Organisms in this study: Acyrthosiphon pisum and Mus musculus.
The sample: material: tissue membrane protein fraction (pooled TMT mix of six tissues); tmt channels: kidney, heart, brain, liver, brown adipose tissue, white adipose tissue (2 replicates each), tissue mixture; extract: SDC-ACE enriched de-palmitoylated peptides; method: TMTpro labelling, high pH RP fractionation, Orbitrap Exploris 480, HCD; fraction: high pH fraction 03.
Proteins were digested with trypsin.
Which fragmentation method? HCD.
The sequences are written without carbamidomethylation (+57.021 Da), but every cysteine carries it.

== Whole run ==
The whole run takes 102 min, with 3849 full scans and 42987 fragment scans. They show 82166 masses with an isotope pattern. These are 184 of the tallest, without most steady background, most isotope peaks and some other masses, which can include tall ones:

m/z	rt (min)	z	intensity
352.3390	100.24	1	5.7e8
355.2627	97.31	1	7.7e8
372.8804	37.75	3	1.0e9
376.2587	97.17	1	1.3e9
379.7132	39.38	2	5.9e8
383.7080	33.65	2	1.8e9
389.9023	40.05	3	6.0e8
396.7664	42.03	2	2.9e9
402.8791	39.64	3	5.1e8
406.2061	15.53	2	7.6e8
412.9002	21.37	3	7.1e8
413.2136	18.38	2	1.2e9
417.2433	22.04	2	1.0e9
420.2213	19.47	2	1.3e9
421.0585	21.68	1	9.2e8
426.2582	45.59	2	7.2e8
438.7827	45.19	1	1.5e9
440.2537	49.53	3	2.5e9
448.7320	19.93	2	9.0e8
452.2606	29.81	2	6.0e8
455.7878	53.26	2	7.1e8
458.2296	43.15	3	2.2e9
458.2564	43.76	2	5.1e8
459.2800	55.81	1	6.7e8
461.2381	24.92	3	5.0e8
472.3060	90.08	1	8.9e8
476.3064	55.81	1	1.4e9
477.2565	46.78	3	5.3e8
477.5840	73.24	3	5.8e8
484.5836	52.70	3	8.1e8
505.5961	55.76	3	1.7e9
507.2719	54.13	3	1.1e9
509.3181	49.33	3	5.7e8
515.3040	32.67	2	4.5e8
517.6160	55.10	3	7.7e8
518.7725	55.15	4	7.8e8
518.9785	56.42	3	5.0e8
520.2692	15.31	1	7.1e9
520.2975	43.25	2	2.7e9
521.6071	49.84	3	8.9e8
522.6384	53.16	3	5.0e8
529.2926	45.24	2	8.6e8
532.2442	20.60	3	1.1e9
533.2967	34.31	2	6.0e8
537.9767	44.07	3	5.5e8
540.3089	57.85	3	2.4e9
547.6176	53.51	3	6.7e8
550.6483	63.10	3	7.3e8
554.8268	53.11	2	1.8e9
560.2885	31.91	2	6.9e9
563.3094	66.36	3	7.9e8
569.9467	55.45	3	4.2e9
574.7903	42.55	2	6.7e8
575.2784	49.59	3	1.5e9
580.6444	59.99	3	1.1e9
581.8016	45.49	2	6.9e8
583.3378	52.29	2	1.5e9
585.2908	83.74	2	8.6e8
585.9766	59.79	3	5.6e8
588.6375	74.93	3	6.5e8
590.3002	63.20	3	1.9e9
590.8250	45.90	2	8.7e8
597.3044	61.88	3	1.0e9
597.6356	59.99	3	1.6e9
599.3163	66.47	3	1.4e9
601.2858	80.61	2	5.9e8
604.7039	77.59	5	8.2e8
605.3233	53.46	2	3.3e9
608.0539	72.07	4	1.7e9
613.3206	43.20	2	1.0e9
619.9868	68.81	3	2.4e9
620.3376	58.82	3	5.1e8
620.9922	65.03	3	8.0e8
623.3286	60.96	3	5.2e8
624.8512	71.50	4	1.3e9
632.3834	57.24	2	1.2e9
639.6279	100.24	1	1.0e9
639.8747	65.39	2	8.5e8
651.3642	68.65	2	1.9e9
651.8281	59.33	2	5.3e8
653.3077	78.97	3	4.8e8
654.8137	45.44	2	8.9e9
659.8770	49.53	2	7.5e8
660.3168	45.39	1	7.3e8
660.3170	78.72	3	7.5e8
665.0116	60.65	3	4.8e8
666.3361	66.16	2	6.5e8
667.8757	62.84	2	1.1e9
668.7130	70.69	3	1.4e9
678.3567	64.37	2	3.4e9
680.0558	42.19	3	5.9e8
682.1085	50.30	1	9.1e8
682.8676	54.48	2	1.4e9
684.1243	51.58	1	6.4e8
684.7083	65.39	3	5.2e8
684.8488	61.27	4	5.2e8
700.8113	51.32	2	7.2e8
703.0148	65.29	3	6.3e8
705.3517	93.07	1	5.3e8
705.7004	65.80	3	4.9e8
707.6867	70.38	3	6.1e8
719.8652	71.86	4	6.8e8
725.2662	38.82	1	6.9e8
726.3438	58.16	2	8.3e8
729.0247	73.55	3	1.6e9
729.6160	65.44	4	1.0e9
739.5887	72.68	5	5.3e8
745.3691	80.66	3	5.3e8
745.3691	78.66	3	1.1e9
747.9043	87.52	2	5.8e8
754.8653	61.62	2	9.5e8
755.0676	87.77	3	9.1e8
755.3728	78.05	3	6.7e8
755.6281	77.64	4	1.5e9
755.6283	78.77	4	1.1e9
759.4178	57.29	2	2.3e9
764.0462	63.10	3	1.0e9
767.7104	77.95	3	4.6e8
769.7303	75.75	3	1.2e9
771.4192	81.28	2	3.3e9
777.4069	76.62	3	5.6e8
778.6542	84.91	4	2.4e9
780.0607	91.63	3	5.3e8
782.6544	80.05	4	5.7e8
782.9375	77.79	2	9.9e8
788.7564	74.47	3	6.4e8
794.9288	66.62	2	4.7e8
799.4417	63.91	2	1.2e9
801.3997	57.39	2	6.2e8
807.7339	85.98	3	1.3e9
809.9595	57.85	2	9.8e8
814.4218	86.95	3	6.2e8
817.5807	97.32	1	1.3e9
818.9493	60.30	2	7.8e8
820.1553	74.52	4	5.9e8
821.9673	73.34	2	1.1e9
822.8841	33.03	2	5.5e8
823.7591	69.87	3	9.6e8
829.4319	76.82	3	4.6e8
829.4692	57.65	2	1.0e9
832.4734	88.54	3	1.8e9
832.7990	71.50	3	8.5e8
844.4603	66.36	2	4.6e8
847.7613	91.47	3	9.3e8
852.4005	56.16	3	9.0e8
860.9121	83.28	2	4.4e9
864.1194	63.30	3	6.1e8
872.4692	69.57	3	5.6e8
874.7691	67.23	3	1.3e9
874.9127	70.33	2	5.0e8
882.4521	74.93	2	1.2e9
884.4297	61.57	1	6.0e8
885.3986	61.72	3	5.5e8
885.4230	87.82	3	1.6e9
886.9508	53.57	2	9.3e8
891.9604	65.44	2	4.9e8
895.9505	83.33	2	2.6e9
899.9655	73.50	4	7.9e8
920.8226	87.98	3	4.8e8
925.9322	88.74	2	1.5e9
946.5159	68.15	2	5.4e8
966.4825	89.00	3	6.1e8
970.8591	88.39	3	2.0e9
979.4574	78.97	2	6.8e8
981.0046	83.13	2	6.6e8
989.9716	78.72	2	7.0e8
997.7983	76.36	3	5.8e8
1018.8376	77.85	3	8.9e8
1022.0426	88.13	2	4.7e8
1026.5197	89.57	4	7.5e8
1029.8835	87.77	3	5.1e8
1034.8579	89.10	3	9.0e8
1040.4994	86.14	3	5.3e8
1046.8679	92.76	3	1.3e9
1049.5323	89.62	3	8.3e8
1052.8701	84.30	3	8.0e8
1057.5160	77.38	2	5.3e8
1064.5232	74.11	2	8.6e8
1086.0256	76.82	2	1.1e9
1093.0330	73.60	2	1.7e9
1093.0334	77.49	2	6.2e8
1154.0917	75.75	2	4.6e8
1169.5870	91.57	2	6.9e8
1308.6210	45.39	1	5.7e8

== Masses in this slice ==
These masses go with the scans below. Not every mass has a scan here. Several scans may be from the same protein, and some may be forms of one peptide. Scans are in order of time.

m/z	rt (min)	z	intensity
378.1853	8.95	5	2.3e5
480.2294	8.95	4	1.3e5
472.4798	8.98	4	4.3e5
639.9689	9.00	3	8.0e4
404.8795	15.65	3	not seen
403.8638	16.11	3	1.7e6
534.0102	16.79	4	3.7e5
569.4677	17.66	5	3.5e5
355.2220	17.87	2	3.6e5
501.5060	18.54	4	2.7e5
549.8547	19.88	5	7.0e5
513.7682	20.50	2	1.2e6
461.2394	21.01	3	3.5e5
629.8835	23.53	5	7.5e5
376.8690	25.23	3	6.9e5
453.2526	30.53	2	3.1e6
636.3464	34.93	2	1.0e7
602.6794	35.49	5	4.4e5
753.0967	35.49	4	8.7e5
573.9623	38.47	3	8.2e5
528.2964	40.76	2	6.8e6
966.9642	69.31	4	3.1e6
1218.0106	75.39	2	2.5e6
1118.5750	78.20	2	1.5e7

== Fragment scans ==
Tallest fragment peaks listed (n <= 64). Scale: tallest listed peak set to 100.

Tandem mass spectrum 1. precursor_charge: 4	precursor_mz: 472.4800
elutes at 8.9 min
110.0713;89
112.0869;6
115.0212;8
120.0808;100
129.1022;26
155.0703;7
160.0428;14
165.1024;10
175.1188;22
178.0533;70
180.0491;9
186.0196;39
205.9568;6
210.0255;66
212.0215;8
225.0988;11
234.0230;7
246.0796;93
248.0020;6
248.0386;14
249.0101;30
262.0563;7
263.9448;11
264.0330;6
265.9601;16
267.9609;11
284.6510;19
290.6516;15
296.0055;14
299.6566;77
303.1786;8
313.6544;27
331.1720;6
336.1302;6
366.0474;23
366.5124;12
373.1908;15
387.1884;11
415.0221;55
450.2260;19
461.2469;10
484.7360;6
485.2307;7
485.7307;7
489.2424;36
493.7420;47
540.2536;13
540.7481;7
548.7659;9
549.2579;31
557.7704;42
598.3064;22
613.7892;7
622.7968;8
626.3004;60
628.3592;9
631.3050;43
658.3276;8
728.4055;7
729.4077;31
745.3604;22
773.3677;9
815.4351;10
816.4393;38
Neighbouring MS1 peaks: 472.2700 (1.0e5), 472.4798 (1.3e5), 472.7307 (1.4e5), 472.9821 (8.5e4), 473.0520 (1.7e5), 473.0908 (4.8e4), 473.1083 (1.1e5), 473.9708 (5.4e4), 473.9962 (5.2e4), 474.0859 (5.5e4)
Leading candidate: SSRASHFQSHSSERQR
Conf.: confident
From: Filaggrin-2 (FLG2, Q5D862, Homo sapiens), a common contaminant
Fragment ions: 110.0713: imm. H | 112.0869: imm. R-NH3 | 120.0808: imm. F | 175.1188: y1 | 225.0988: internal SH | 303.1786: y2 | 313.6544: b6^2+ | 331.1720: b3 | 387.1884: b7^2+ | 450.2260: y7^2+ | 461.2469: a5 | 484.7360: y8-H2O^2+ | 485.2307: y8-NH3^2+ | 485.7307: b9-H2O^2+ | 489.2424: b5 | 493.7420: y8^2+ | 548.7659: y9-H2O^2+ | 549.2579: y9-NH3^2+ | 557.7704: y9^2+ | 598.3064: a6 | 622.7968: y10-NH3^2+ | 626.3004: b6 | 631.3050: y10^2+ | 658.3276: y5-NH3 | 745.3604: y6-NH3 | 773.3677: b7

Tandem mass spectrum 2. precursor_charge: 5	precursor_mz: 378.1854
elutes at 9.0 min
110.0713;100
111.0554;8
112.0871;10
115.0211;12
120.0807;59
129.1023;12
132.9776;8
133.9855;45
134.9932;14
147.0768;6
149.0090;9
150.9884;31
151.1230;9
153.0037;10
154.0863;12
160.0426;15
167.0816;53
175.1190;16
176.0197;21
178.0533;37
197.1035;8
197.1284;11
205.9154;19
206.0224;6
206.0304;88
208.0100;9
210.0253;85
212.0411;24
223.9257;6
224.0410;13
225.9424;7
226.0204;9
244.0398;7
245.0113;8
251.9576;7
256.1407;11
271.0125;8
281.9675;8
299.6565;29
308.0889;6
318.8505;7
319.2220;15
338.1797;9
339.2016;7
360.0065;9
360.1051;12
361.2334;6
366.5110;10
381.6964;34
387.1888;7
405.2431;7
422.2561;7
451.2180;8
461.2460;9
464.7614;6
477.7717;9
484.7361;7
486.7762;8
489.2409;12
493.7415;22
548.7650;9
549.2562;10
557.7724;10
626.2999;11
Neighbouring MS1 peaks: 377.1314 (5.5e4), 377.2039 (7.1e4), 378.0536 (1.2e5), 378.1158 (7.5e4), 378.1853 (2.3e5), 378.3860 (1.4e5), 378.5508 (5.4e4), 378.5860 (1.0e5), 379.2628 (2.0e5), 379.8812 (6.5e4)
Same neutral mass as scan 1, in a different charge state and at about the same time. Recurring here: that scan's b5, b6, b7^2+, y1, y8^2+ and y9^2+.
Leading candidate: SSRASHFQSHSSERQR
Conf.: probable
From: Filaggrin-2 (FLG2, Q5D862, Homo sapiens), a common contaminant
Fragment ions: 110.0713: imm. H | 112.0871: imm. R-NH3 | 120.0807: imm. F | 147.0768: a2 | 175.1190: y1 | 338.1797: y5^2+ | 381.6964: y6^2+ | 387.1888: b7^2+ | 451.2180: b8^2+ | 461.2460: a5 | 484.7361: y8-H2O^2+ | 489.2409: b5 | 493.7415: y8^2+ | 548.7650: y9-H2O^2+ | 549.2562: y9-NH3^2+ | 557.7724: y9^2+ | 626.2999: b6

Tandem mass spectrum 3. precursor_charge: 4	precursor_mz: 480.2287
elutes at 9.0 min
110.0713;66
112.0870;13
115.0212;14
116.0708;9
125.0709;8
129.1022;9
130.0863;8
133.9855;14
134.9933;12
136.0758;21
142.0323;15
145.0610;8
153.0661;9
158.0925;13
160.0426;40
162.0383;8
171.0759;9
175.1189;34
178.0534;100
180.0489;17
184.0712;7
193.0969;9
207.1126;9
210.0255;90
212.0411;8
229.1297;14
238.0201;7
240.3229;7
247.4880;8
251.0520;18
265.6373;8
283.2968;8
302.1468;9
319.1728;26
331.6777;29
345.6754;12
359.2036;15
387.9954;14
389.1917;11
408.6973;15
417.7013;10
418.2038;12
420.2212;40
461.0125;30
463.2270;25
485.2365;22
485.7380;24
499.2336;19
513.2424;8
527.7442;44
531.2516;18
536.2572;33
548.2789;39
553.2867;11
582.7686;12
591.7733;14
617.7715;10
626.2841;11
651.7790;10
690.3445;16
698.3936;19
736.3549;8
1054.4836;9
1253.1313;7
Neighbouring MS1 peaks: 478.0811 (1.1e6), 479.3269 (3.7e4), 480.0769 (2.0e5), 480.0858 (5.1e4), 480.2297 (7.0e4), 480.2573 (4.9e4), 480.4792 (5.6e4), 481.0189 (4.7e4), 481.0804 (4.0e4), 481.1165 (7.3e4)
Leading candidate: TTRHGHSGYGQSTQTGSR
Conf.: confident
From: Filaggrin-2 (FLG2, Q5D862, Homo sapiens), a common contaminant
Fragment ions: 110.0713: imm. H | 112.0870: imm. R-NH3 | 136.0758: imm. Y | 145.0610: internal SG | 158.0925: y1-NH3 | 175.1189: y1 | 265.6373: y5-H2O^2+ | 302.1468: y3-NH3 | 319.1728: y3 | 345.6754: b6^2+ | 359.2036: b3 | 389.1917: b7^2+ | 408.6973: b8-H2O^2+ | 417.7013: b8^2+ | 420.2212: y4 | 499.2336: b9^2+ | 527.7442: b10^2+ | 531.2516: y5-NH3 | 536.2572: b5-NH3 | 548.2789: y5 | 553.2867: b5 | 582.7686: b11-H2O^2+ | 591.7733: b11^2+ | 626.2841: b12-H2O^2+ | 690.3445: b6 | 736.3549: y7 | 1054.4836: b10

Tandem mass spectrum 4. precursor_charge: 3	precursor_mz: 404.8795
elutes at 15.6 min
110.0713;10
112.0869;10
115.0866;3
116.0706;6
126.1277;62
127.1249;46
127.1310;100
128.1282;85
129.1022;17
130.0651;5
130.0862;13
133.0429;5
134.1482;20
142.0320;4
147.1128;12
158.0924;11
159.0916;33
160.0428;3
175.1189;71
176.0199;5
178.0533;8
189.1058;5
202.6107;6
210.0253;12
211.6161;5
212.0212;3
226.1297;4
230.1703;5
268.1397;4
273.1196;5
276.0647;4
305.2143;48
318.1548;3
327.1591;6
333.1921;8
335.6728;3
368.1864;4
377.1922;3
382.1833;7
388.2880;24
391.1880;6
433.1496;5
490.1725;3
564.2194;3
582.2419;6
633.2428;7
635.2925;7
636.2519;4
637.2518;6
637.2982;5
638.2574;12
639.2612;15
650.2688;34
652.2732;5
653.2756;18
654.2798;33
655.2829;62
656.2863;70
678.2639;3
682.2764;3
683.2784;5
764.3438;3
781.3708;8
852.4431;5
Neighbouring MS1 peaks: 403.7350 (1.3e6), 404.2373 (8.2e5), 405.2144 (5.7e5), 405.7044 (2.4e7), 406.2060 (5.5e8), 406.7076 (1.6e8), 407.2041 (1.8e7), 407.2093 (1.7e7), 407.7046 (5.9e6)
Leading candidate: QRHGSSQVWK
Conf.: probable
From: Filaggrin-2 (FLG2, Q5D862, Homo sapiens), a common contaminant
Fragment ions: 110.0713: imm. H | 112.0869: imm. R-NH3 | 129.1022: y1-H2O | 130.0862: y1-NH3 | 147.1128: y1 | 159.0916: imm. W | 202.6107: b3-H2O^2+ | 211.6161: b3^2+ | 268.1397: b2-NH3 | 318.1548: b6-H2O^2+ | 327.1591: b6^2+ | 333.1921: y2 | 382.1833: b7-H2O^2+ | 391.1880: b7^2+ | 764.3438: b7-NH3 | 781.3708: b7

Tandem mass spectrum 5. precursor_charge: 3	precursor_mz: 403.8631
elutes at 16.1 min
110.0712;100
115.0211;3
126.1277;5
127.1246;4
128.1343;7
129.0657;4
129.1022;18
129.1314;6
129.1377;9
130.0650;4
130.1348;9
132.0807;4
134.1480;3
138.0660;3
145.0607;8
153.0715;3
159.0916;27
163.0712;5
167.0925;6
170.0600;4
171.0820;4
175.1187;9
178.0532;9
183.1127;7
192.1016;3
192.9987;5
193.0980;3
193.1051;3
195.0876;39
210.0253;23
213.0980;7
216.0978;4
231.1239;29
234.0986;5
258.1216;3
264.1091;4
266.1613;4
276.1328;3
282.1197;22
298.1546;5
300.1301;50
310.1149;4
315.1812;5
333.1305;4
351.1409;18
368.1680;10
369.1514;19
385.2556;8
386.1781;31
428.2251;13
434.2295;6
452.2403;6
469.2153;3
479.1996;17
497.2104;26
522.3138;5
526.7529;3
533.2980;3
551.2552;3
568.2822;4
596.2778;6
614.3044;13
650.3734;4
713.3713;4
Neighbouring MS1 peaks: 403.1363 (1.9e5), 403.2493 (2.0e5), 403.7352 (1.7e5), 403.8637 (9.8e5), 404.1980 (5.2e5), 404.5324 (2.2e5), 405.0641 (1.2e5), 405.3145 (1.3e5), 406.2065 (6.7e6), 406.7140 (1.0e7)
Leading candidate: HGSSQVWKHGS
Conf.: confident
From: Filaggrin-2 (FLG2, Q5D862, Homo sapiens), a common contaminant
Fragment ions: 110.0712: imm. H | 145.0607: y2-H2O | 159.0916: imm. W | 163.0712: y2 | 167.0925: a2 | 195.0876: b2 | 216.0978: internal SQ | 264.1091: b3-H2O | 266.1613: internal KH | 282.1197: b3 | 300.1301: y3 | 315.1812: internal WK | 351.1409: b4-H2O | 369.1514: b4 | 428.2251: y4 | 452.2403: internal WKH | 469.2153: a5 | 479.1996: b5-H2O | 497.2104: b5 | 568.2822: a6 | 596.2778: b6 | 614.3044: y5 | 713.3713: y6

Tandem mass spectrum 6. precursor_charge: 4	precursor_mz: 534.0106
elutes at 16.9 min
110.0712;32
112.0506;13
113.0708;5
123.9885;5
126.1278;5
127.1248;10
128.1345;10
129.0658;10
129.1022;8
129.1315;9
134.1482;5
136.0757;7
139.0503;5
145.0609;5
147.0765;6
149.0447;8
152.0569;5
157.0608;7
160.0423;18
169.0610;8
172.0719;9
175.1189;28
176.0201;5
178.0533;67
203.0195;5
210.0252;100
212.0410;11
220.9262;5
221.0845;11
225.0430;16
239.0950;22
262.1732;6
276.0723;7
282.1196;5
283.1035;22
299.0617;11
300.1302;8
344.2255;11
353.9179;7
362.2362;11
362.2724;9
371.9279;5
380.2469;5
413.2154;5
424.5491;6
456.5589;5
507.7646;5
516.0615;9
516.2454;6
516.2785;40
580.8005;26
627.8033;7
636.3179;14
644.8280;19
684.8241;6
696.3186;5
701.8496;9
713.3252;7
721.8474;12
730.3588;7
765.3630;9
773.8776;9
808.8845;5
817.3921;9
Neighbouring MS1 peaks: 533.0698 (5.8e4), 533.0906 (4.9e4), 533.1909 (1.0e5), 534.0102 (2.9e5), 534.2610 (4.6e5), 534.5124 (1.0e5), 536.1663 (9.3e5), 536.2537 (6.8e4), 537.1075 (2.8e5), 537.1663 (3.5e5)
Leading candidate: QGNLSSSGNQEGSQKRYHR
Conf.: confident
From: Filaggrin-2 (FLG2, Q5D862, Homo sapiens), a common contaminant
Fragment ions: 110.0712: imm. H | 136.0757: imm. Y | 169.0610: b2-NH3 | 175.1189: y1 | 282.1196: b3-H2O | 283.1035: b3-NH3 | 300.1302: b3 | 413.2154: b4 | 507.7646: y8-NH3^2+ | 516.2785: y8^2+ | 580.8005: y9^2+ | 636.3179: y10-NH3^2+ | 644.8280: y10^2+ | 701.8496: y11^2+ | 713.3252: b8-H2O | 721.8474: y12-NH3^2+ | 730.3588: y12^2+ | 765.3630: y13-NH3^2+ | 773.8776: y13^2+ | 808.8845: y14-NH3^2+ | 817.3921: y14^2+

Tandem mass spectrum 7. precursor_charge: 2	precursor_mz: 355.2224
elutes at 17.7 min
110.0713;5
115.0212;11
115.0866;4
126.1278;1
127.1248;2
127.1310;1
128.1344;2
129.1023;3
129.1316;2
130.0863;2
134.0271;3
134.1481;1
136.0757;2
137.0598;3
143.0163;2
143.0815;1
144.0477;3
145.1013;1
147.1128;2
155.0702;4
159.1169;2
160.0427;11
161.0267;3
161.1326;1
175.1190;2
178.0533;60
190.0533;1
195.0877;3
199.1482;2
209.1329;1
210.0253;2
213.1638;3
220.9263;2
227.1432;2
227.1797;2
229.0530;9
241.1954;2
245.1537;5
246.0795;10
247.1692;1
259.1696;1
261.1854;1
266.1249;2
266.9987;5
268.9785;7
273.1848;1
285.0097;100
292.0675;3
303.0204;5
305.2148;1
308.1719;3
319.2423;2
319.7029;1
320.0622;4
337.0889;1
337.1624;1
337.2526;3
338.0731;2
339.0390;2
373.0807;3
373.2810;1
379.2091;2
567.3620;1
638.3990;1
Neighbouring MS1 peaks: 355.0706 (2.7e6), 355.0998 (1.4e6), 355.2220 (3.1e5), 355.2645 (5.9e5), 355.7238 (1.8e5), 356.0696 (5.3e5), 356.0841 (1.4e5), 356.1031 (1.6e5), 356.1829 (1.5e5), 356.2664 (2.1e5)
Leading candidate: AAGHLLK
Conf.: probable
From: Methyltransferase-like 26 (Mettl26, Q9DCS2)
Fragment ions: 110.0713: imm. H | 115.0866: a2 | 129.1023: y1-H2O | 130.0863: y1-NH3 | 143.0815: b2 | 147.1128: y1 | 319.7029: y6^2+ | 337.1624: b4 | 373.2810: y3 | 567.3620: y5 | 638.3990: y6

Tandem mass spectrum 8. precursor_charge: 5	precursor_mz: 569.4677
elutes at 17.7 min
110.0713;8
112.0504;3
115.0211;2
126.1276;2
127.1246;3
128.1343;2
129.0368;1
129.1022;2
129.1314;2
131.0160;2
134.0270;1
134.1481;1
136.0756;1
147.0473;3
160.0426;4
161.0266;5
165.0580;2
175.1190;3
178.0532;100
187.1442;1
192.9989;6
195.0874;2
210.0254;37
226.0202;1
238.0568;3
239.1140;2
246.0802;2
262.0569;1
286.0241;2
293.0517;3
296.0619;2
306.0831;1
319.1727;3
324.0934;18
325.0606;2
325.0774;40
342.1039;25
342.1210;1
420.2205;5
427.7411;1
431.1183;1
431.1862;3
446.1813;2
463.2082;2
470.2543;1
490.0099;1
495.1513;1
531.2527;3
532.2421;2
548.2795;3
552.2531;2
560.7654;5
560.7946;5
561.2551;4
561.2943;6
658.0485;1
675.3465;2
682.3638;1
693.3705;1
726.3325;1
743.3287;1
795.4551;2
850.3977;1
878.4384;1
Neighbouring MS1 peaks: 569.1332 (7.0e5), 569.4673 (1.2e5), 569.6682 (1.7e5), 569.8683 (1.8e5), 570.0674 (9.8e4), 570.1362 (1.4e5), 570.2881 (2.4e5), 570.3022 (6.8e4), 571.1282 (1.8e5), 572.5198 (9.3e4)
Leading candidate: ITHGQTGDTTRHSYSGHEQTTQTGSR
Conf.: probable
From: Filaggrin-2 (FLG2, Q5D862, Homo sapiens), a common contaminant
Fragment ions: 110.0713: imm. H | 136.0756: imm. Y | 175.1190: y1 | 187.1442: a2 | 319.1727: y3 | 420.2205: y4 | 531.2527: y5-NH3 | 548.2795: y5 | 726.3325: y13^2+ | 850.3977: b16^2+ | 878.4384: y8

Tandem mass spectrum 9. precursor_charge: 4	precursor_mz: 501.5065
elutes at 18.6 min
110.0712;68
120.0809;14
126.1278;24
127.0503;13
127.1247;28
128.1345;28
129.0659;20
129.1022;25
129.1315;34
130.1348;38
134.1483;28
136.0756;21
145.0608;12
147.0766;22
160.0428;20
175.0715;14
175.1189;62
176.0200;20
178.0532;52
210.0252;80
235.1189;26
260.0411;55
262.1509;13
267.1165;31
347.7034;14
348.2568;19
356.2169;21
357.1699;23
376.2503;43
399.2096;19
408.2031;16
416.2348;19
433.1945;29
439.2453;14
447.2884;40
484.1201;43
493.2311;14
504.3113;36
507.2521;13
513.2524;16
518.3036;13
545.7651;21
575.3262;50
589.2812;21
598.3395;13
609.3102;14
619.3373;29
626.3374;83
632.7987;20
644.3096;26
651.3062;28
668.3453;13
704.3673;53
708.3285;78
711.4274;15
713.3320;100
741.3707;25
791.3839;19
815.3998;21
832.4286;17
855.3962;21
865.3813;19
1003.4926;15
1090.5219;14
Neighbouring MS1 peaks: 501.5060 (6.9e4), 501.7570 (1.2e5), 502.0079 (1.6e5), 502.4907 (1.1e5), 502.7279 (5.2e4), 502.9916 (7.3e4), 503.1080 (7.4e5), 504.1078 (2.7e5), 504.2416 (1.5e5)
Leading candidate: LGRQGNLSSSGNQEGSQKR
Conf.: confident
From: Filaggrin-2 (FLG2, Q5D862, Homo sapiens), a common contaminant
Fragment ions: 175.1189: y1 | 399.2096: internal GRQG | 408.2031: y7-NH3^2+ | 518.3036: y4 | 545.7651: y10^2+ | 575.3262: y5 | 589.2812: y11^2+ | 598.3395: a6 | 609.3102: b6-NH3 | 626.3374: b6 | 632.7987: y12^2+ | 704.3673: y6 | 815.3998: y7-NH3 | 832.4286: y7 | 1003.4926: y9 | 1090.5219: y10
Further peaks fit a co-eluting peptide: M(ox)FGGSGTSSR/2 at m/z 501.72, with 262.1509: y2 | 507.2521: y5 | 651.3062: y7 | 708.3285: y8 | 855.3962: y9

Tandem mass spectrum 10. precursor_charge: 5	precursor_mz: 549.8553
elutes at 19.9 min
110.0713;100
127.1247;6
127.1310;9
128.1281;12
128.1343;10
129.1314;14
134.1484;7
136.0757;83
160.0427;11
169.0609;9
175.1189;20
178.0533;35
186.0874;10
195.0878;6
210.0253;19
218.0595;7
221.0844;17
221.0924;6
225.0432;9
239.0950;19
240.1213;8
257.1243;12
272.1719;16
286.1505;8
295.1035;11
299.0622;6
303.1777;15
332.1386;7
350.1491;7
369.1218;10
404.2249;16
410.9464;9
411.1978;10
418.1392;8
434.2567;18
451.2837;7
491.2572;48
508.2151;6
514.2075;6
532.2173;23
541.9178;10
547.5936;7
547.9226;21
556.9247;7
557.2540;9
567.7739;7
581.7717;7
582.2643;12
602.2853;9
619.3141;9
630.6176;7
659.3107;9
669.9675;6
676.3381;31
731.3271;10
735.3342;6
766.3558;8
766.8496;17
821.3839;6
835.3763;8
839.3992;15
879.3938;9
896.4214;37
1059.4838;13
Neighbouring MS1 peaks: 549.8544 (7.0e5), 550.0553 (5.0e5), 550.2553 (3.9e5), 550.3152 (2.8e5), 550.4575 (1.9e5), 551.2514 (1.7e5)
Leading candidate: QGTTHGQTGDTTRHAHYGYGQSTQR
Conf.: probable
From: Filaggrin-2 (FLG2, Q5D862, Homo sapiens), a common contaminant
Fragment ions: 110.0713: imm. H | 136.0757: imm. Y | 169.0609: b2-NH3 | 175.1189: y1 | 186.0874: b2 | 195.0878: internal HG | 221.0924: internal YG | 286.1505: y2-NH3 | 303.1777: y2 | 404.2249: y3 | 411.1978: y7-H2O^2+ | 491.2572: y4 | 508.2151: b5-NH3 | 582.2643: b6 | 602.2853: y5-NH3 | 619.3141: y5 | 659.3107: y6-NH3 | 676.3381: y6 | 731.3271: b14-NH3^2+ | 766.3558: b15-H2O^2+ | 766.8496: b15-NH3^2+ | 821.3839: y7-H2O | 835.3763: b16-NH3^2+ | 839.3992: y7 | 879.3938: y8-NH3 | 896.4214: y8 | 1059.4838: y9

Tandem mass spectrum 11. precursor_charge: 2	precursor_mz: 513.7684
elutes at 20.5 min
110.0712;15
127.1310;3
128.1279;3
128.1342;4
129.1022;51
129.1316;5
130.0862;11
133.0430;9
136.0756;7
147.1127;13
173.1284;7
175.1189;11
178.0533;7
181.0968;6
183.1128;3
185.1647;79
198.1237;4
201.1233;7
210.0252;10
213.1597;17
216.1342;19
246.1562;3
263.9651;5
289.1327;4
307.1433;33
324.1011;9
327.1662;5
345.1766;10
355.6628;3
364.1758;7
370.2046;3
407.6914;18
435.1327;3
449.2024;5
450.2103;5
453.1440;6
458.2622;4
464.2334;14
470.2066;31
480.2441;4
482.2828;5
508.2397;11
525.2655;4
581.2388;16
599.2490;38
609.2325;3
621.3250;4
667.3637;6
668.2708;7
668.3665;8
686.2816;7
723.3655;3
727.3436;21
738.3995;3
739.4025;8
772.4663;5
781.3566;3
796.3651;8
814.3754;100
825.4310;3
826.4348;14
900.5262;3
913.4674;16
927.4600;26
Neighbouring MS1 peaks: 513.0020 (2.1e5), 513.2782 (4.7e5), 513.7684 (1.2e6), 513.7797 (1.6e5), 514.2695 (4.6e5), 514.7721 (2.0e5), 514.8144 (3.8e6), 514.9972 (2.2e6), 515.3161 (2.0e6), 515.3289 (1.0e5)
Leading candidate: VLSKEYCK
Conf.: confident
From: Filaggrin-2 (FLG2, Q5D862, Homo sapiens), a common contaminant
Fragment ions: 129.1022: y1-H2O | 130.0862: y1-NH3 | 133.0430: imm. C(cam) | 136.0756: imm. Y | 147.1127: y1 | 173.1284: internal LS-CO | 183.1128: internal LS-H2O | 185.1647: a2 | 198.1237: internal SK-H2O | 201.1233: internal LS | 213.1597: b2 | 216.1342: internal SK | 289.1327: y2-H2O | 307.1433: y2 | 324.1011: internal YC | 327.1662: internal SKE-H2O | 345.1766: internal SKE | 355.6628: y5-NH3^2+ | 364.1758: y5^2+ | 407.6914: y6^2+ | 435.1327: internal EYC-H2O | 453.1440: internal EYC | 458.2622: internal LSKE | 464.2334: y7^2+ | 470.2066: y3 | 508.2397: internal SKEY | 581.2388: y4-H2O | 599.2490: y4 | 727.3436: y5 | 796.3651: y6-H2O | 814.3754: y6 | 927.4600: y7

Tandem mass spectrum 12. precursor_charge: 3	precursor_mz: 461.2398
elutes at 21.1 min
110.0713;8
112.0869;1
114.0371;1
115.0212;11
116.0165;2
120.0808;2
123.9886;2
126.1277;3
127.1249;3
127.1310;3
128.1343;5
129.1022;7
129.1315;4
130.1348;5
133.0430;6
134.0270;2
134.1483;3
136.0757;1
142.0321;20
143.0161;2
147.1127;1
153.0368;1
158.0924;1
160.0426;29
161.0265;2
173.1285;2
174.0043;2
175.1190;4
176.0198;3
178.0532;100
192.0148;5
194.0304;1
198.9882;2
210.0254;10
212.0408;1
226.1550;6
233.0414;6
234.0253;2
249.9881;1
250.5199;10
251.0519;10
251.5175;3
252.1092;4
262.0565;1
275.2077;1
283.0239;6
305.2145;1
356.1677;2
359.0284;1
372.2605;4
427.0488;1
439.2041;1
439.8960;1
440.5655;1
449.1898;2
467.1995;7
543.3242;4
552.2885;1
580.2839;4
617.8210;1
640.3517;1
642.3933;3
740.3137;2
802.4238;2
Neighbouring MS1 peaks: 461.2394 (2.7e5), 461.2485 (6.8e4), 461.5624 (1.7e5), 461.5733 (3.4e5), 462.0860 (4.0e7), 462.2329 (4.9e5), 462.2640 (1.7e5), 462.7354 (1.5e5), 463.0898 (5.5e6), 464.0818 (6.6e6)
Leading candidate: HNSQLCVGNPKK
Conf.: probable
From: Chymase (Cma1, P21844)
Fragment ions: 110.0713: imm. H | 129.1022: y1-H2O | 133.0430: imm. C(cam) | 147.1127: y1 | 252.1092: b2 | 275.2077: y2 | 372.2605: y3 | 439.2041: a4 | 449.1898: b4-H2O | 467.1995: b4 | 543.3242: y5 | 552.2885: a5 | 580.2839: b5 | 642.3933: y6 | 740.3137: b6 | 802.4238: y7

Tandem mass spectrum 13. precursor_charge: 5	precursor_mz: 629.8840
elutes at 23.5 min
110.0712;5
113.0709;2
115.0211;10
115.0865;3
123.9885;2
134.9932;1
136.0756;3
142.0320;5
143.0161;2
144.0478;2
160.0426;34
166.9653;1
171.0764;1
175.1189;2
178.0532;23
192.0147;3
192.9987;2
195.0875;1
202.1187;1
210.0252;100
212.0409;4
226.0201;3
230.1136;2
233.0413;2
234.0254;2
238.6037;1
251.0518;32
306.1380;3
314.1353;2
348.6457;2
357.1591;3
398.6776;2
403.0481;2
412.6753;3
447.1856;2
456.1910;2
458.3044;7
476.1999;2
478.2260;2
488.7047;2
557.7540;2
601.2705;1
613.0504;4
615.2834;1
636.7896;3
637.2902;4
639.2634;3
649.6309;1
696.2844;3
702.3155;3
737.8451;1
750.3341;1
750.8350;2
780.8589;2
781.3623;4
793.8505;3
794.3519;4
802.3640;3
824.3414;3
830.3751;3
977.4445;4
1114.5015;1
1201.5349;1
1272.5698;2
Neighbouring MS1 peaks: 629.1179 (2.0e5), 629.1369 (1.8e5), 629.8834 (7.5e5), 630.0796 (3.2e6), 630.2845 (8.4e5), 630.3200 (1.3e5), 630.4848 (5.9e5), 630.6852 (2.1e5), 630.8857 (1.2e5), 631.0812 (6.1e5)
Leading candidate: HGHSGYGQSTQ(deam)TGSRSSRASHFQSHSSER isolated at M+1
Conf.: likely
Runners-up: HGHSGYGQSTQTGSRSSRASHFQSHSSER isolated at M+2, unlikely
Either deamidation, or the instrument picked a heavier isotope.
From: Filaggrin-2 (FLG2, Q5D862, Homo sapiens), a common contaminant
Fragment ions for the leading candidate: 110.0712: imm. H | 136.0756: imm. Y | 175.1189: y1 | 195.0875: b2 | 238.6037: b5^2+ | 314.1353: b3-H2O | 348.6457: b7^2+ | 412.6753: b8^2+ | 447.1856: b9-H2O^2+ | 456.1910: b9^2+ | 476.1999: b5 | 478.2260: y4 | 557.7540: y9^2+ | 601.2705: y10^2+ | 615.2834: y5 | 636.7896: y11^2+ | 637.2902: y11^2+ 13C | 639.2634: b6 | 696.2844: b7 | 702.3155: y6 | 824.3414: b8 | 830.3751: y7 | 977.4445: y8 | 1114.5015: y9 | 1201.5349: y10 | 1272.5698: y11

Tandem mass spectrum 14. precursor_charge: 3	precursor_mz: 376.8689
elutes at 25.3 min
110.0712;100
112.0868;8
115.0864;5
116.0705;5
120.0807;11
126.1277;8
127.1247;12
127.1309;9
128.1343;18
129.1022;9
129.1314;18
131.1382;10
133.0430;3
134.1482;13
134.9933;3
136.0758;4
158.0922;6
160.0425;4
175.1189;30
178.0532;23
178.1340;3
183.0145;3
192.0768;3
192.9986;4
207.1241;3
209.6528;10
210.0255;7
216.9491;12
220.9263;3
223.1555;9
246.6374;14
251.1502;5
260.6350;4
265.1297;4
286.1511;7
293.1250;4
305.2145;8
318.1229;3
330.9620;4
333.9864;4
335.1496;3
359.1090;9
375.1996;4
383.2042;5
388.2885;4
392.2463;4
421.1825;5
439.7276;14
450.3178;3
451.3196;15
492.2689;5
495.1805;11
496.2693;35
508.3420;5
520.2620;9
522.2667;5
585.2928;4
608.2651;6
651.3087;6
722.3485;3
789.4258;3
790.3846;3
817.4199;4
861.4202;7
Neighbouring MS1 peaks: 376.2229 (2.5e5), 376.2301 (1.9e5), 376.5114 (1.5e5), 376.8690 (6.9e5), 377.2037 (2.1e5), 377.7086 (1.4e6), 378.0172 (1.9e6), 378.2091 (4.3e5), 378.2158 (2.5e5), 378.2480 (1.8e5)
Leading candidate: HLAREFAER
Conf.: confident
From: Short-chain dehydrogenase/reductase 3 (Dhrs3, O88876)
Fragment ions: 110.0712: imm. H | 112.0868: imm. R-NH3 | 120.0807: imm. F | 158.0922: y1-NH3 | 175.1189: y1 | 223.1555: a2 | 251.1502: b2 | 286.1511: y2-H2O | 375.1996: y3 | 439.7276: y7^2+ | 496.2693: y8^2+ | 522.2667: y4 | 651.3087: y5 | 790.3846: y6-NH3 | 861.4202: y7-NH3

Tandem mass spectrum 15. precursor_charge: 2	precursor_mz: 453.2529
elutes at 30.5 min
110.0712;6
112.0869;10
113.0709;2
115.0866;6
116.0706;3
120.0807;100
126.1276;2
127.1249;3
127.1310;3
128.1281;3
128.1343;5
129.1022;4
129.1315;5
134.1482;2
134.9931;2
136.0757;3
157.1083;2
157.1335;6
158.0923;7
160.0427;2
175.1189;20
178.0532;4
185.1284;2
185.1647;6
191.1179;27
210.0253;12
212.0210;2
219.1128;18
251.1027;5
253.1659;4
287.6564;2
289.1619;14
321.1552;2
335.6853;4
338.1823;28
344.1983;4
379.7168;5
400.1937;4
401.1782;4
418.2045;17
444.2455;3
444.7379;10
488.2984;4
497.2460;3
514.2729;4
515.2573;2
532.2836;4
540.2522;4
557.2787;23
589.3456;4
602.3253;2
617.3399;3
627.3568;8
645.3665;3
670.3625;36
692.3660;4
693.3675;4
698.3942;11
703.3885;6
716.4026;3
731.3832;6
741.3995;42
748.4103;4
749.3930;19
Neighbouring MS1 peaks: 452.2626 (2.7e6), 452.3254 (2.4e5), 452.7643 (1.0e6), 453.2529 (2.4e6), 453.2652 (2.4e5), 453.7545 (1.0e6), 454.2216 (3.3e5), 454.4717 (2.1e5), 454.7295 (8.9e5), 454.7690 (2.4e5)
Leading candidate: FALERGGR
Conf.: unlikely
Fragment ions: 112.0869: imm. R-NH3 | 120.0807: imm. F | 157.1083: y1-H2O | 157.1335: internal AL-CO | 158.0923: y1-NH3 | 175.1189: y1 | 185.1284: internal AL | 191.1179: a2 | 219.1128: b2 | 287.6564: y5^2+ | 289.1619: y3 | 335.6853: y6-NH3^2+ | 344.1983: y6^2+ | 379.7168: y7^2+ | 400.1937: internal ERGG | 444.2455: prec-H2O^2+ | 444.7379: prec-NH3^2+ | 557.2787: y5-NH3 | 589.3456: a5 | 617.3399: b5 | 670.3625: y6-NH3 | 703.3885: a7 | 731.3832: b7 | 741.3995: y7-NH3

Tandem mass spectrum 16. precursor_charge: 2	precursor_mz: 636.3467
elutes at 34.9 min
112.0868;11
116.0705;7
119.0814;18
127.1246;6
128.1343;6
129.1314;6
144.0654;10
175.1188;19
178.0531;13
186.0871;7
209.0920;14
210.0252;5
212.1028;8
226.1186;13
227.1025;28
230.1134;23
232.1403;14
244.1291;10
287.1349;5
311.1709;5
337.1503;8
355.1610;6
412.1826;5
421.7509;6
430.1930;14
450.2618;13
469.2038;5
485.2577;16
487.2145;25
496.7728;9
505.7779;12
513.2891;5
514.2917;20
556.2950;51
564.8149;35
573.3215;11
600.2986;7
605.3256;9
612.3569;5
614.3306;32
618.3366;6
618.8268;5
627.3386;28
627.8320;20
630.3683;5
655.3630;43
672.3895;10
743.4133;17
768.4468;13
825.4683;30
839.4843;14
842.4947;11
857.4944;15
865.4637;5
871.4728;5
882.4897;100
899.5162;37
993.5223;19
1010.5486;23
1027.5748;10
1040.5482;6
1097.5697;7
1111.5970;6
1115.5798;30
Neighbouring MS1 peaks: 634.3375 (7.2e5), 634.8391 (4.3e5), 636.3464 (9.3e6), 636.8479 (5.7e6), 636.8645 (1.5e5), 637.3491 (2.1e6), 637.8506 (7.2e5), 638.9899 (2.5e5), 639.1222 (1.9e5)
Leading candidate: (ac)-TTQGGLVANRGR
Conf.: confident
From: ER membrane protein complex subunit 4 (Emc4, Q9CZX9)
Fragment ions: 112.0868: imm. R-NH3 | 116.0705: a1 | 144.0654: b1 | 175.1188: y1 | 186.0871: internal QG | 212.1028: internal TQ-H2O | 227.1025: b2-H2O | 230.1134: internal TQ | 232.1403: y2 | 287.1349: internal TQG | 355.1610: b3-H2O | 412.1826: b4-H2O | 421.7509: y8^2+ | 430.1930: b4 | 450.2618: y9^2+ | 469.2038: b5-H2O | 485.2577: y4-NH3 | 487.2145: b5 | 505.7779: y10-NH3^2+ | 514.2917: y10^2+ | 556.2950: y5-NH3 | 564.8149: y11^2+ | 573.3215: y5 | 600.2986: b6 | 627.3386: prec-H2O^2+ | 627.8320: prec-NH3^2+ | 655.3630: y6-NH3 | 672.3895: y6 | 768.4468: y7-NH3 | 825.4683: y8-NH3 | 842.4947: y8 | 882.4897: y9-NH3 | 899.5162: y9 | 1010.5486: y10-NH3 | 1027.5748: y10 | 1040.5482: b10 | 1097.5697: b11 | 1111.5970: y11-NH3

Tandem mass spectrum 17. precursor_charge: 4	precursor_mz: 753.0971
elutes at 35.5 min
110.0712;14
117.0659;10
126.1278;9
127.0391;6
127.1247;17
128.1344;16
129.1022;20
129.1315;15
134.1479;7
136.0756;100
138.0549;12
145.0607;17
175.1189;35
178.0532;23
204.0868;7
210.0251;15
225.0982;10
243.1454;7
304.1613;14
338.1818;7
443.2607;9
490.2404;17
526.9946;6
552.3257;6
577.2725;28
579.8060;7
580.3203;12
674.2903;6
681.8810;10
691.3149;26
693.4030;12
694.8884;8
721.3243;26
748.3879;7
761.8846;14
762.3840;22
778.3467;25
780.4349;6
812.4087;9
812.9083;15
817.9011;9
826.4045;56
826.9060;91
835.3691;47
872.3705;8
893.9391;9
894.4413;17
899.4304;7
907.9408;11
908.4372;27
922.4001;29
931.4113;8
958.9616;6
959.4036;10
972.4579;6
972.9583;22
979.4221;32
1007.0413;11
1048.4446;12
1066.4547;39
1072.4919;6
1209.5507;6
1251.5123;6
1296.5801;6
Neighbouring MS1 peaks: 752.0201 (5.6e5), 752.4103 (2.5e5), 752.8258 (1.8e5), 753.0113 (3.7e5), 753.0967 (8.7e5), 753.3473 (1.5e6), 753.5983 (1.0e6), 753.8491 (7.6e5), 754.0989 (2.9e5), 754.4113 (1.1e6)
Leading candidate: INKSHISPSRESGEEYESGSGSNSWER
Conf.: confident
From: Filaggrin-2 (FLG2, Q5D862, Homo sapiens), a common contaminant
Fragment ions: 110.0712: imm. H | 117.0659: internal SG-CO | 136.0756: imm. Y | 145.0607: internal SG | 175.1189: y1 | 225.0982: internal SH | 243.1454: internal NK | 304.1613: y2 | 338.1818: internal SHI | 443.2607: b4 | 490.2404: y3 | 552.3257: a5 | 577.2725: y4 | 580.3203: b5 | 674.2903: y5-NH3 | 691.3149: y5 | 693.4030: b6 | 761.8846: b14^2+ | 762.3840: b14^2+ 13C | 778.3467: y6 | 780.4349: b7 | 826.4045: b15^2+ | 826.9060: b15^2+ 13C | 835.3691: y7 | 899.4304: b16-NH3^2+ | 907.9408: b16^2+ | 922.4001: y8 | 972.4579: b17^2+ | 979.4221: y9 | 1048.4446: y10-H2O | 1066.4547: y10

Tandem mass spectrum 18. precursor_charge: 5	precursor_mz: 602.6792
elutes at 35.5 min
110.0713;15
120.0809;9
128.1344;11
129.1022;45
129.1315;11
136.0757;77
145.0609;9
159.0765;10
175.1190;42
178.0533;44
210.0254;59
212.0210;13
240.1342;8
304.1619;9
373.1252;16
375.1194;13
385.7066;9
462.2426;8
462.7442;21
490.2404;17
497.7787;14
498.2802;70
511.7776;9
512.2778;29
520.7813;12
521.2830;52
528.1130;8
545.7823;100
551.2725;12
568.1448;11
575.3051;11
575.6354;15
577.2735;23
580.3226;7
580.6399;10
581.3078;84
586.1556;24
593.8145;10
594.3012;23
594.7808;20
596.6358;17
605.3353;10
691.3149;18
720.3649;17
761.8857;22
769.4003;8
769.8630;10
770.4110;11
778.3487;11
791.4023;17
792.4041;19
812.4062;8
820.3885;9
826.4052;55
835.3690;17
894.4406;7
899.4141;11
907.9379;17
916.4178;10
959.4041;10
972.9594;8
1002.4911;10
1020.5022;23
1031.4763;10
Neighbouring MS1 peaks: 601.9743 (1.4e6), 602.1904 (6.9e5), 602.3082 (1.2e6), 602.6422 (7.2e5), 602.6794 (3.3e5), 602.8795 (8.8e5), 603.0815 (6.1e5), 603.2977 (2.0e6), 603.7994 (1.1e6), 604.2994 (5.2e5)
The same neutral mass as scan 17, at another charge and at about the same time. Shared peaks include scan 17's b16^2+, y1, y2, y3, y4, y5, y6 and y7.
Leading candidate: INKSHISPSRESGEEYESGSGSNSWER
Conf.: probable
From: Filaggrin-2 (FLG2, Q5D862, Homo sapiens), a common contaminant
Fragment ions: 110.0713: imm. H | 136.0757: imm. Y | 175.1190: y1 | 304.1619: y2 | 490.2404: y3 | 551.2725: b15^3+ | 577.2735: y4 | 580.3226: b5 | 691.3149: y5 | 761.8857: b14^2+ | 778.3487: y6 | 826.4052: b15^2+ | 835.3690: y7 | 907.9379: b16^2+

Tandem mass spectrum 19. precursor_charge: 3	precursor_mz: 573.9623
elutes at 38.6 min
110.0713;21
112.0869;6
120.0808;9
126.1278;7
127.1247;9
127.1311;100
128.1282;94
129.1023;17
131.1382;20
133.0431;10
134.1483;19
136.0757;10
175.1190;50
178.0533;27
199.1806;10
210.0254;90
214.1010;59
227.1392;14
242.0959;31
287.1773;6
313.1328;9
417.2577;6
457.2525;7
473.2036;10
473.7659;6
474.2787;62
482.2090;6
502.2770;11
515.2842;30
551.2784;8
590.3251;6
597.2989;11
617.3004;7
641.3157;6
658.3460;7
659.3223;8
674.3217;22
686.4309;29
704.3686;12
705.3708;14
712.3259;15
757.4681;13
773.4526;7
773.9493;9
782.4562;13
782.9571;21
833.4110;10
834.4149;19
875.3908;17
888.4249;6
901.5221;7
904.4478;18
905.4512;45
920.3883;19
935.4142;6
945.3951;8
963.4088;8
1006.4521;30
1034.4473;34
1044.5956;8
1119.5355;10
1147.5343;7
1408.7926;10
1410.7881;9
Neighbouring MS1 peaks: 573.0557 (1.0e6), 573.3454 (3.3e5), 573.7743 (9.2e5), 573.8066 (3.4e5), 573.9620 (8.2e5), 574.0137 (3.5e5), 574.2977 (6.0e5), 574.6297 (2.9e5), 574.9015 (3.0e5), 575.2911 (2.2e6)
Leading candidate: GGPRGFSCGSAIVGGGKR
Conf.: probable
Fragment ions: 112.0869: imm. R-NH3 | 120.0808: imm. F | 133.0431: imm. C(cam) | 175.1190: y1 | 287.1773: y6^2+ | 417.2577: y4 | 457.2525: y5-NH3 | 473.2036: b10-H2O^2+ | 474.2787: y5 | 482.2090: b10^2+ | 641.3157: b7-H2O | 659.3223: b7 | 686.4309: y7 | 757.4681: y8 | 901.5221: y10 | 935.4142: a10 | 945.3951: b10-H2O | 963.4088: b10 | 1006.4521: a11 | 1034.4473: b11 | 1119.5355: a12 | 1147.5343: b12

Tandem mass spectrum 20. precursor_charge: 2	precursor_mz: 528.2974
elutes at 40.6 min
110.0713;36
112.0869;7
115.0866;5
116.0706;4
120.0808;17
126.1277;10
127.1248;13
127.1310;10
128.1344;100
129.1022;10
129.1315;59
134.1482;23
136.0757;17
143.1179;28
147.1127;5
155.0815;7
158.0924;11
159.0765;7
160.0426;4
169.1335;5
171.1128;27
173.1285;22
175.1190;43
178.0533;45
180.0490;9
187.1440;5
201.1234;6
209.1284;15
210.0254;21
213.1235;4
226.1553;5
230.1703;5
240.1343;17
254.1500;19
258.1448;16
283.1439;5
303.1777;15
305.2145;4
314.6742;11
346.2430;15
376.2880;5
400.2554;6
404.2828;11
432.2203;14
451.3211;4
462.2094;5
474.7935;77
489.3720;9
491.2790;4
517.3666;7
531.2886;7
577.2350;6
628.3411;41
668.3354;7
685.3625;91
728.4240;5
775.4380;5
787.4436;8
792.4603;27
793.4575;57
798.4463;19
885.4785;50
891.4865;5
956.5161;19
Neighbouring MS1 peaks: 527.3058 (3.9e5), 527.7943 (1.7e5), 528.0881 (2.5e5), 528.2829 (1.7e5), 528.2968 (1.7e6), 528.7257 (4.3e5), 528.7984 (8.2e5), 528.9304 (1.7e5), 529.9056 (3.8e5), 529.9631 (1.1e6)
Leading candidate: VASLGPVEQR
Conf.: confident
From: Protein arginine methyltransferase NDUFAF7, mitochondrial (Ndufaf7, Q9CWG8)
Fragment ions: 112.0869: imm. R-NH3 | 143.1179: a2 | 158.0924: y1-NH3 | 171.1128: b2 | 175.1190: y1 | 240.1343: b3-H2O | 254.1500: internal GPV | 258.1448: b3 | 303.1777: y2 | 314.6742: y5^2+ | 432.2203: y3 | 531.2886: y4 | 628.3411: y5 | 668.3354: y6-NH3 | 685.3625: y6 | 798.4463: y7 | 885.4785: y8 | 956.5161: y9

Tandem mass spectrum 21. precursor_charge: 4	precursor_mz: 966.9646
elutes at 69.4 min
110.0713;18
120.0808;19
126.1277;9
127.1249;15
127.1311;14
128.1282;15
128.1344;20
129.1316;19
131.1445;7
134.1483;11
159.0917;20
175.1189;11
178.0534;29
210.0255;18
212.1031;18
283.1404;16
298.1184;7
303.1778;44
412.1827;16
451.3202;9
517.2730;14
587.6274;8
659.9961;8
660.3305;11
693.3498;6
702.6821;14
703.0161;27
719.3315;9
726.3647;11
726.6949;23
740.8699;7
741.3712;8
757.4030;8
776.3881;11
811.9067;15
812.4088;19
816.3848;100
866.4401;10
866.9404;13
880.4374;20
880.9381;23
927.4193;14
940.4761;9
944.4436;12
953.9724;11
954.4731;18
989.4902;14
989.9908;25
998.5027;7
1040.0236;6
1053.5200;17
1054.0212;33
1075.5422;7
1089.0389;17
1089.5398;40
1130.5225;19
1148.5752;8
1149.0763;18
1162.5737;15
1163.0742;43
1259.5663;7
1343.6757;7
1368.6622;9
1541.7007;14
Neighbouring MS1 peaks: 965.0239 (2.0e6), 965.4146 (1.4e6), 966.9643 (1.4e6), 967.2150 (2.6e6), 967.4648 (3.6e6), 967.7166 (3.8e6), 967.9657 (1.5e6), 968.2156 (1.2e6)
Leading candidate: CVRVLEVASGSGQHAAHFAQAFPNAEWQPSDVDQR
Conf.: confident
From: Methyltransferase-like 26 (Mettl26, Q9DCS2)
Fragment ions: 110.0713: imm. H | 120.0808: imm. F | 159.0917: imm. W | 175.1189: y1 | 212.1031: internal PN | 283.1404: internal PNA | 303.1778: y2 | 412.1827: internal PNAE | 517.2730: y4 | 659.9961: b19^3+ | 660.3305: b19^3+ 13C | 702.6821: b20^3+ | 703.0161: b20^3+ 13C | 719.3315: y6 | 726.3647: b21^3+ | 726.6949: b21^3+ 13C | 740.8699: b14^2+ | 741.3712: b14^2+ 13C | 757.4030: b6 | 776.3881: b15^2+ | 811.9067: b16^2+ | 812.4088: b16^2+ 13C | 816.3848: y7 | 880.4374: b17^2+ | 880.9381: b17^2+ 13C | 927.4193: y8-NH3 | 944.4436: y8 | 953.9724: b18^2+ | 954.4731: b18^2+ 13C | 989.4902: b19^2+ | 989.9908: b19^2+ 13C | 1053.5200: b20^2+ | 1054.0212: b20^2+ 13C | 1089.0389: b21^2+ | 1089.5398: b21^2+ 13C | 1130.5225: y9 | 1162.5737: b22^2+ | 1259.5663: y10 | 1343.6757: b13 | 1541.7007: y13

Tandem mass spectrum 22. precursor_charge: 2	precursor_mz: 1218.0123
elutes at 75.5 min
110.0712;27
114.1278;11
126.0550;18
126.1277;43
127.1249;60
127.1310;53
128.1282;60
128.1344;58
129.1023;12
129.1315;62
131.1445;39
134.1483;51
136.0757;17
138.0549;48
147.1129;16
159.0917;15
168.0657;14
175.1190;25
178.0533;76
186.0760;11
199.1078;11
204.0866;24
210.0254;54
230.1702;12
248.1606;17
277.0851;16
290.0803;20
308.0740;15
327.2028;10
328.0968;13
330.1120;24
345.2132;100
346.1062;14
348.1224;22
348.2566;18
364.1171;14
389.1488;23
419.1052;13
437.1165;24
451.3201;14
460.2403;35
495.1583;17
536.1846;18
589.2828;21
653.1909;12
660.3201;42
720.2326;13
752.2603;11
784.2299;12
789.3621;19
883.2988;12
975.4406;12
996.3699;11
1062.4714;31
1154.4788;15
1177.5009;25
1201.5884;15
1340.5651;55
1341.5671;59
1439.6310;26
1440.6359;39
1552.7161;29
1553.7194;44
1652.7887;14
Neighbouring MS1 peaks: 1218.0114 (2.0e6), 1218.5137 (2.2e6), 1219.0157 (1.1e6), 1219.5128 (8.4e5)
Leading candidate: MSEM(ox)CEVLVYDSWEAEDPTK
Conf.: possible
Runners-up: M(ox)SEMCEVLVYDSWEAEDPTK, possible
The doubt is over which residue is modified.
From: NADH dehydrogenase [ubiquinone] 1 alpha subcomplex subunit 10, mitochondrial (Ndufa10, Q99LC3)
Fragment ions for the leading candidate: 129.1023: y1-H2O | 136.0757: imm. Y | 147.1129: y1 | 159.0917: imm. W | 248.1606: y2 | 327.2028: y3-H2O | 330.1120: b3-H2O | 345.2132: y3 | 346.1062: internal SEM(ox)-H2O | 348.1224: b3 | 364.1171: internal SEM(ox) | 389.1488: internal CEV | 419.1052: internal EM(ox)C-H2O | 437.1165: internal EM(ox)C | 460.2403: y4 | 495.1583: b4 | 536.1846: internal M(ox)CEV | 589.2828: y5 | 660.3201: y6 | 720.2326: b6-CH4SO | 784.2299: b6 | 789.3621: y7 | 883.2988: b7 | 975.4406: y8 | 1062.4714: y9 | 1177.5009: y10 | 1340.5651: y11 | 1341.5671: y11 13C | 1439.6310: y12 | 1440.6359: y12 13C | 1552.7161: y13 | 1553.7194: y13 13C

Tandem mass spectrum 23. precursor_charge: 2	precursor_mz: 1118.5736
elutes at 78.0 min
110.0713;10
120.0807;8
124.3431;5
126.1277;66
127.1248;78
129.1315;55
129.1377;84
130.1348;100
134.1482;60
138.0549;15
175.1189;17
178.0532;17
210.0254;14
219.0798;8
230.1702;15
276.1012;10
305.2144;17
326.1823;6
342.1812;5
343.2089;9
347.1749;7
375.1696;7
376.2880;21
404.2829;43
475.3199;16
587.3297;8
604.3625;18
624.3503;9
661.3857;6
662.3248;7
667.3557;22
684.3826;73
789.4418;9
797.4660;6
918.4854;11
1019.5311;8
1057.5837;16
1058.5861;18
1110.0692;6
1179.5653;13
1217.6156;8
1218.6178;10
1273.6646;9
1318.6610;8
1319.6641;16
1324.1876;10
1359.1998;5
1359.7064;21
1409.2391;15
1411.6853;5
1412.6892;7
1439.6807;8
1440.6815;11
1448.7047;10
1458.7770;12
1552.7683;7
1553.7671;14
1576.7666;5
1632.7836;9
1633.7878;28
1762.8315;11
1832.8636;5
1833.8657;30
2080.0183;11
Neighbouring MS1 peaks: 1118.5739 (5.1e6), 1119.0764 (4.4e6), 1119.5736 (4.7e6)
Leading candidate: unassigned

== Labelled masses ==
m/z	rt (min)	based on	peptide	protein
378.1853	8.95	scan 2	SSRASHFQSHSSERQR	FLG2 of Homo sapiens, a contaminant
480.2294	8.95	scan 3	TTRHGHSGYGQSTQTGSR	FLG2 of Homo sapiens, a contaminant
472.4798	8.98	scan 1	SSRASHFQSHSSERQR	FLG2 of Homo sapiens, a contaminant
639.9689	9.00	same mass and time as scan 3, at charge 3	TTRHGHSGYGQSTQTGSR	FLG2 of Homo sapiens, a contaminant
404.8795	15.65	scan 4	QRHGSSQVWK	FLG2 of Homo sapiens, a contaminant
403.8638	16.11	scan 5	HGSSQVWKHGS	FLG2 of Homo sapiens, a contaminant
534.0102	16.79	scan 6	QGNLSSSGNQEGSQKRYHR	FLG2 of Homo sapiens, a contaminant
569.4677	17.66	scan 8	ITHGQTGDTTRHSYSGHEQTTQTGSR	FLG2 of Homo sapiens, a contaminant
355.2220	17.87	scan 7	AAGHLLK	Mettl26
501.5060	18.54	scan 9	LGRQGNLSSSGNQEGSQKR	FLG2 of Homo sapiens, a contaminant
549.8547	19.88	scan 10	QGTTHGQTGDTTRHAHYGYGQSTQR	FLG2 of Homo sapiens, a contaminant
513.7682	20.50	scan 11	VLSKEYCK	FLG2 of Homo sapiens, a contaminant
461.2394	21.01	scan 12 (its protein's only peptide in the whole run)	HNSQLCVGNPKK	Cma1 (rests on one peptide)
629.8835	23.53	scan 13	HGHSGYGQSTQ(deam)TGSRSSRASHFQSHSSER isolated at M+1 (uncertain)	FLG2 of Homo sapiens, a contaminant
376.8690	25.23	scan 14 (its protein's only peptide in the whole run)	HLAREFAER	Dhrs3 (rests on one peptide)
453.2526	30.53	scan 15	FALERGGR (only a guess)	-
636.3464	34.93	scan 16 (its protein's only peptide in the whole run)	(ac)-TTQGGLVANRGR	Emc4 (rests on one peptide)
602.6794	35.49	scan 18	INKSHISPSRESGEEYESGSGSNSWER	FLG2 of Homo sapiens, a contaminant
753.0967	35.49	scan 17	INKSHISPSRESGEEYESGSGSNSWER	FLG2 of Homo sapiens, a contaminant
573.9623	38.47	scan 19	GGPRGFSCGSAIVGGGKR	-
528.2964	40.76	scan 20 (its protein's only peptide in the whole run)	VASLGPVEQR	Ndufaf7 (rests on one peptide)
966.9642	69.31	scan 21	CVRVLEVASGSGQHAAHFAQAFPNAEWQPSDVDQR	Mettl26
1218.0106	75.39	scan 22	MSEM(ox)CEVLVYDSWEAEDPTK (site uncertain)	Ndufa10
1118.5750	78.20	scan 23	not assigned	-

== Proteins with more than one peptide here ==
- Scans 1, 2, 3, 4, 5, 6, 8, 9, 10, 11, 13, 17 and 18: 11 peptides of Filaggrin-2 (FLG2, Q5D862, Homo sapiens), a common contaminant. These scans cover residues 88-95, 162-183, 208-234, 1542-1567, 2219-2243 and 2304-2348 of its 2391 residues.
- Scans 7 and 21: 2 peptides of Methyltransferase-like 26 (Mettl26, Q9DCS2). These scans cover residues 28-62 and 125-131 of its 204 residues.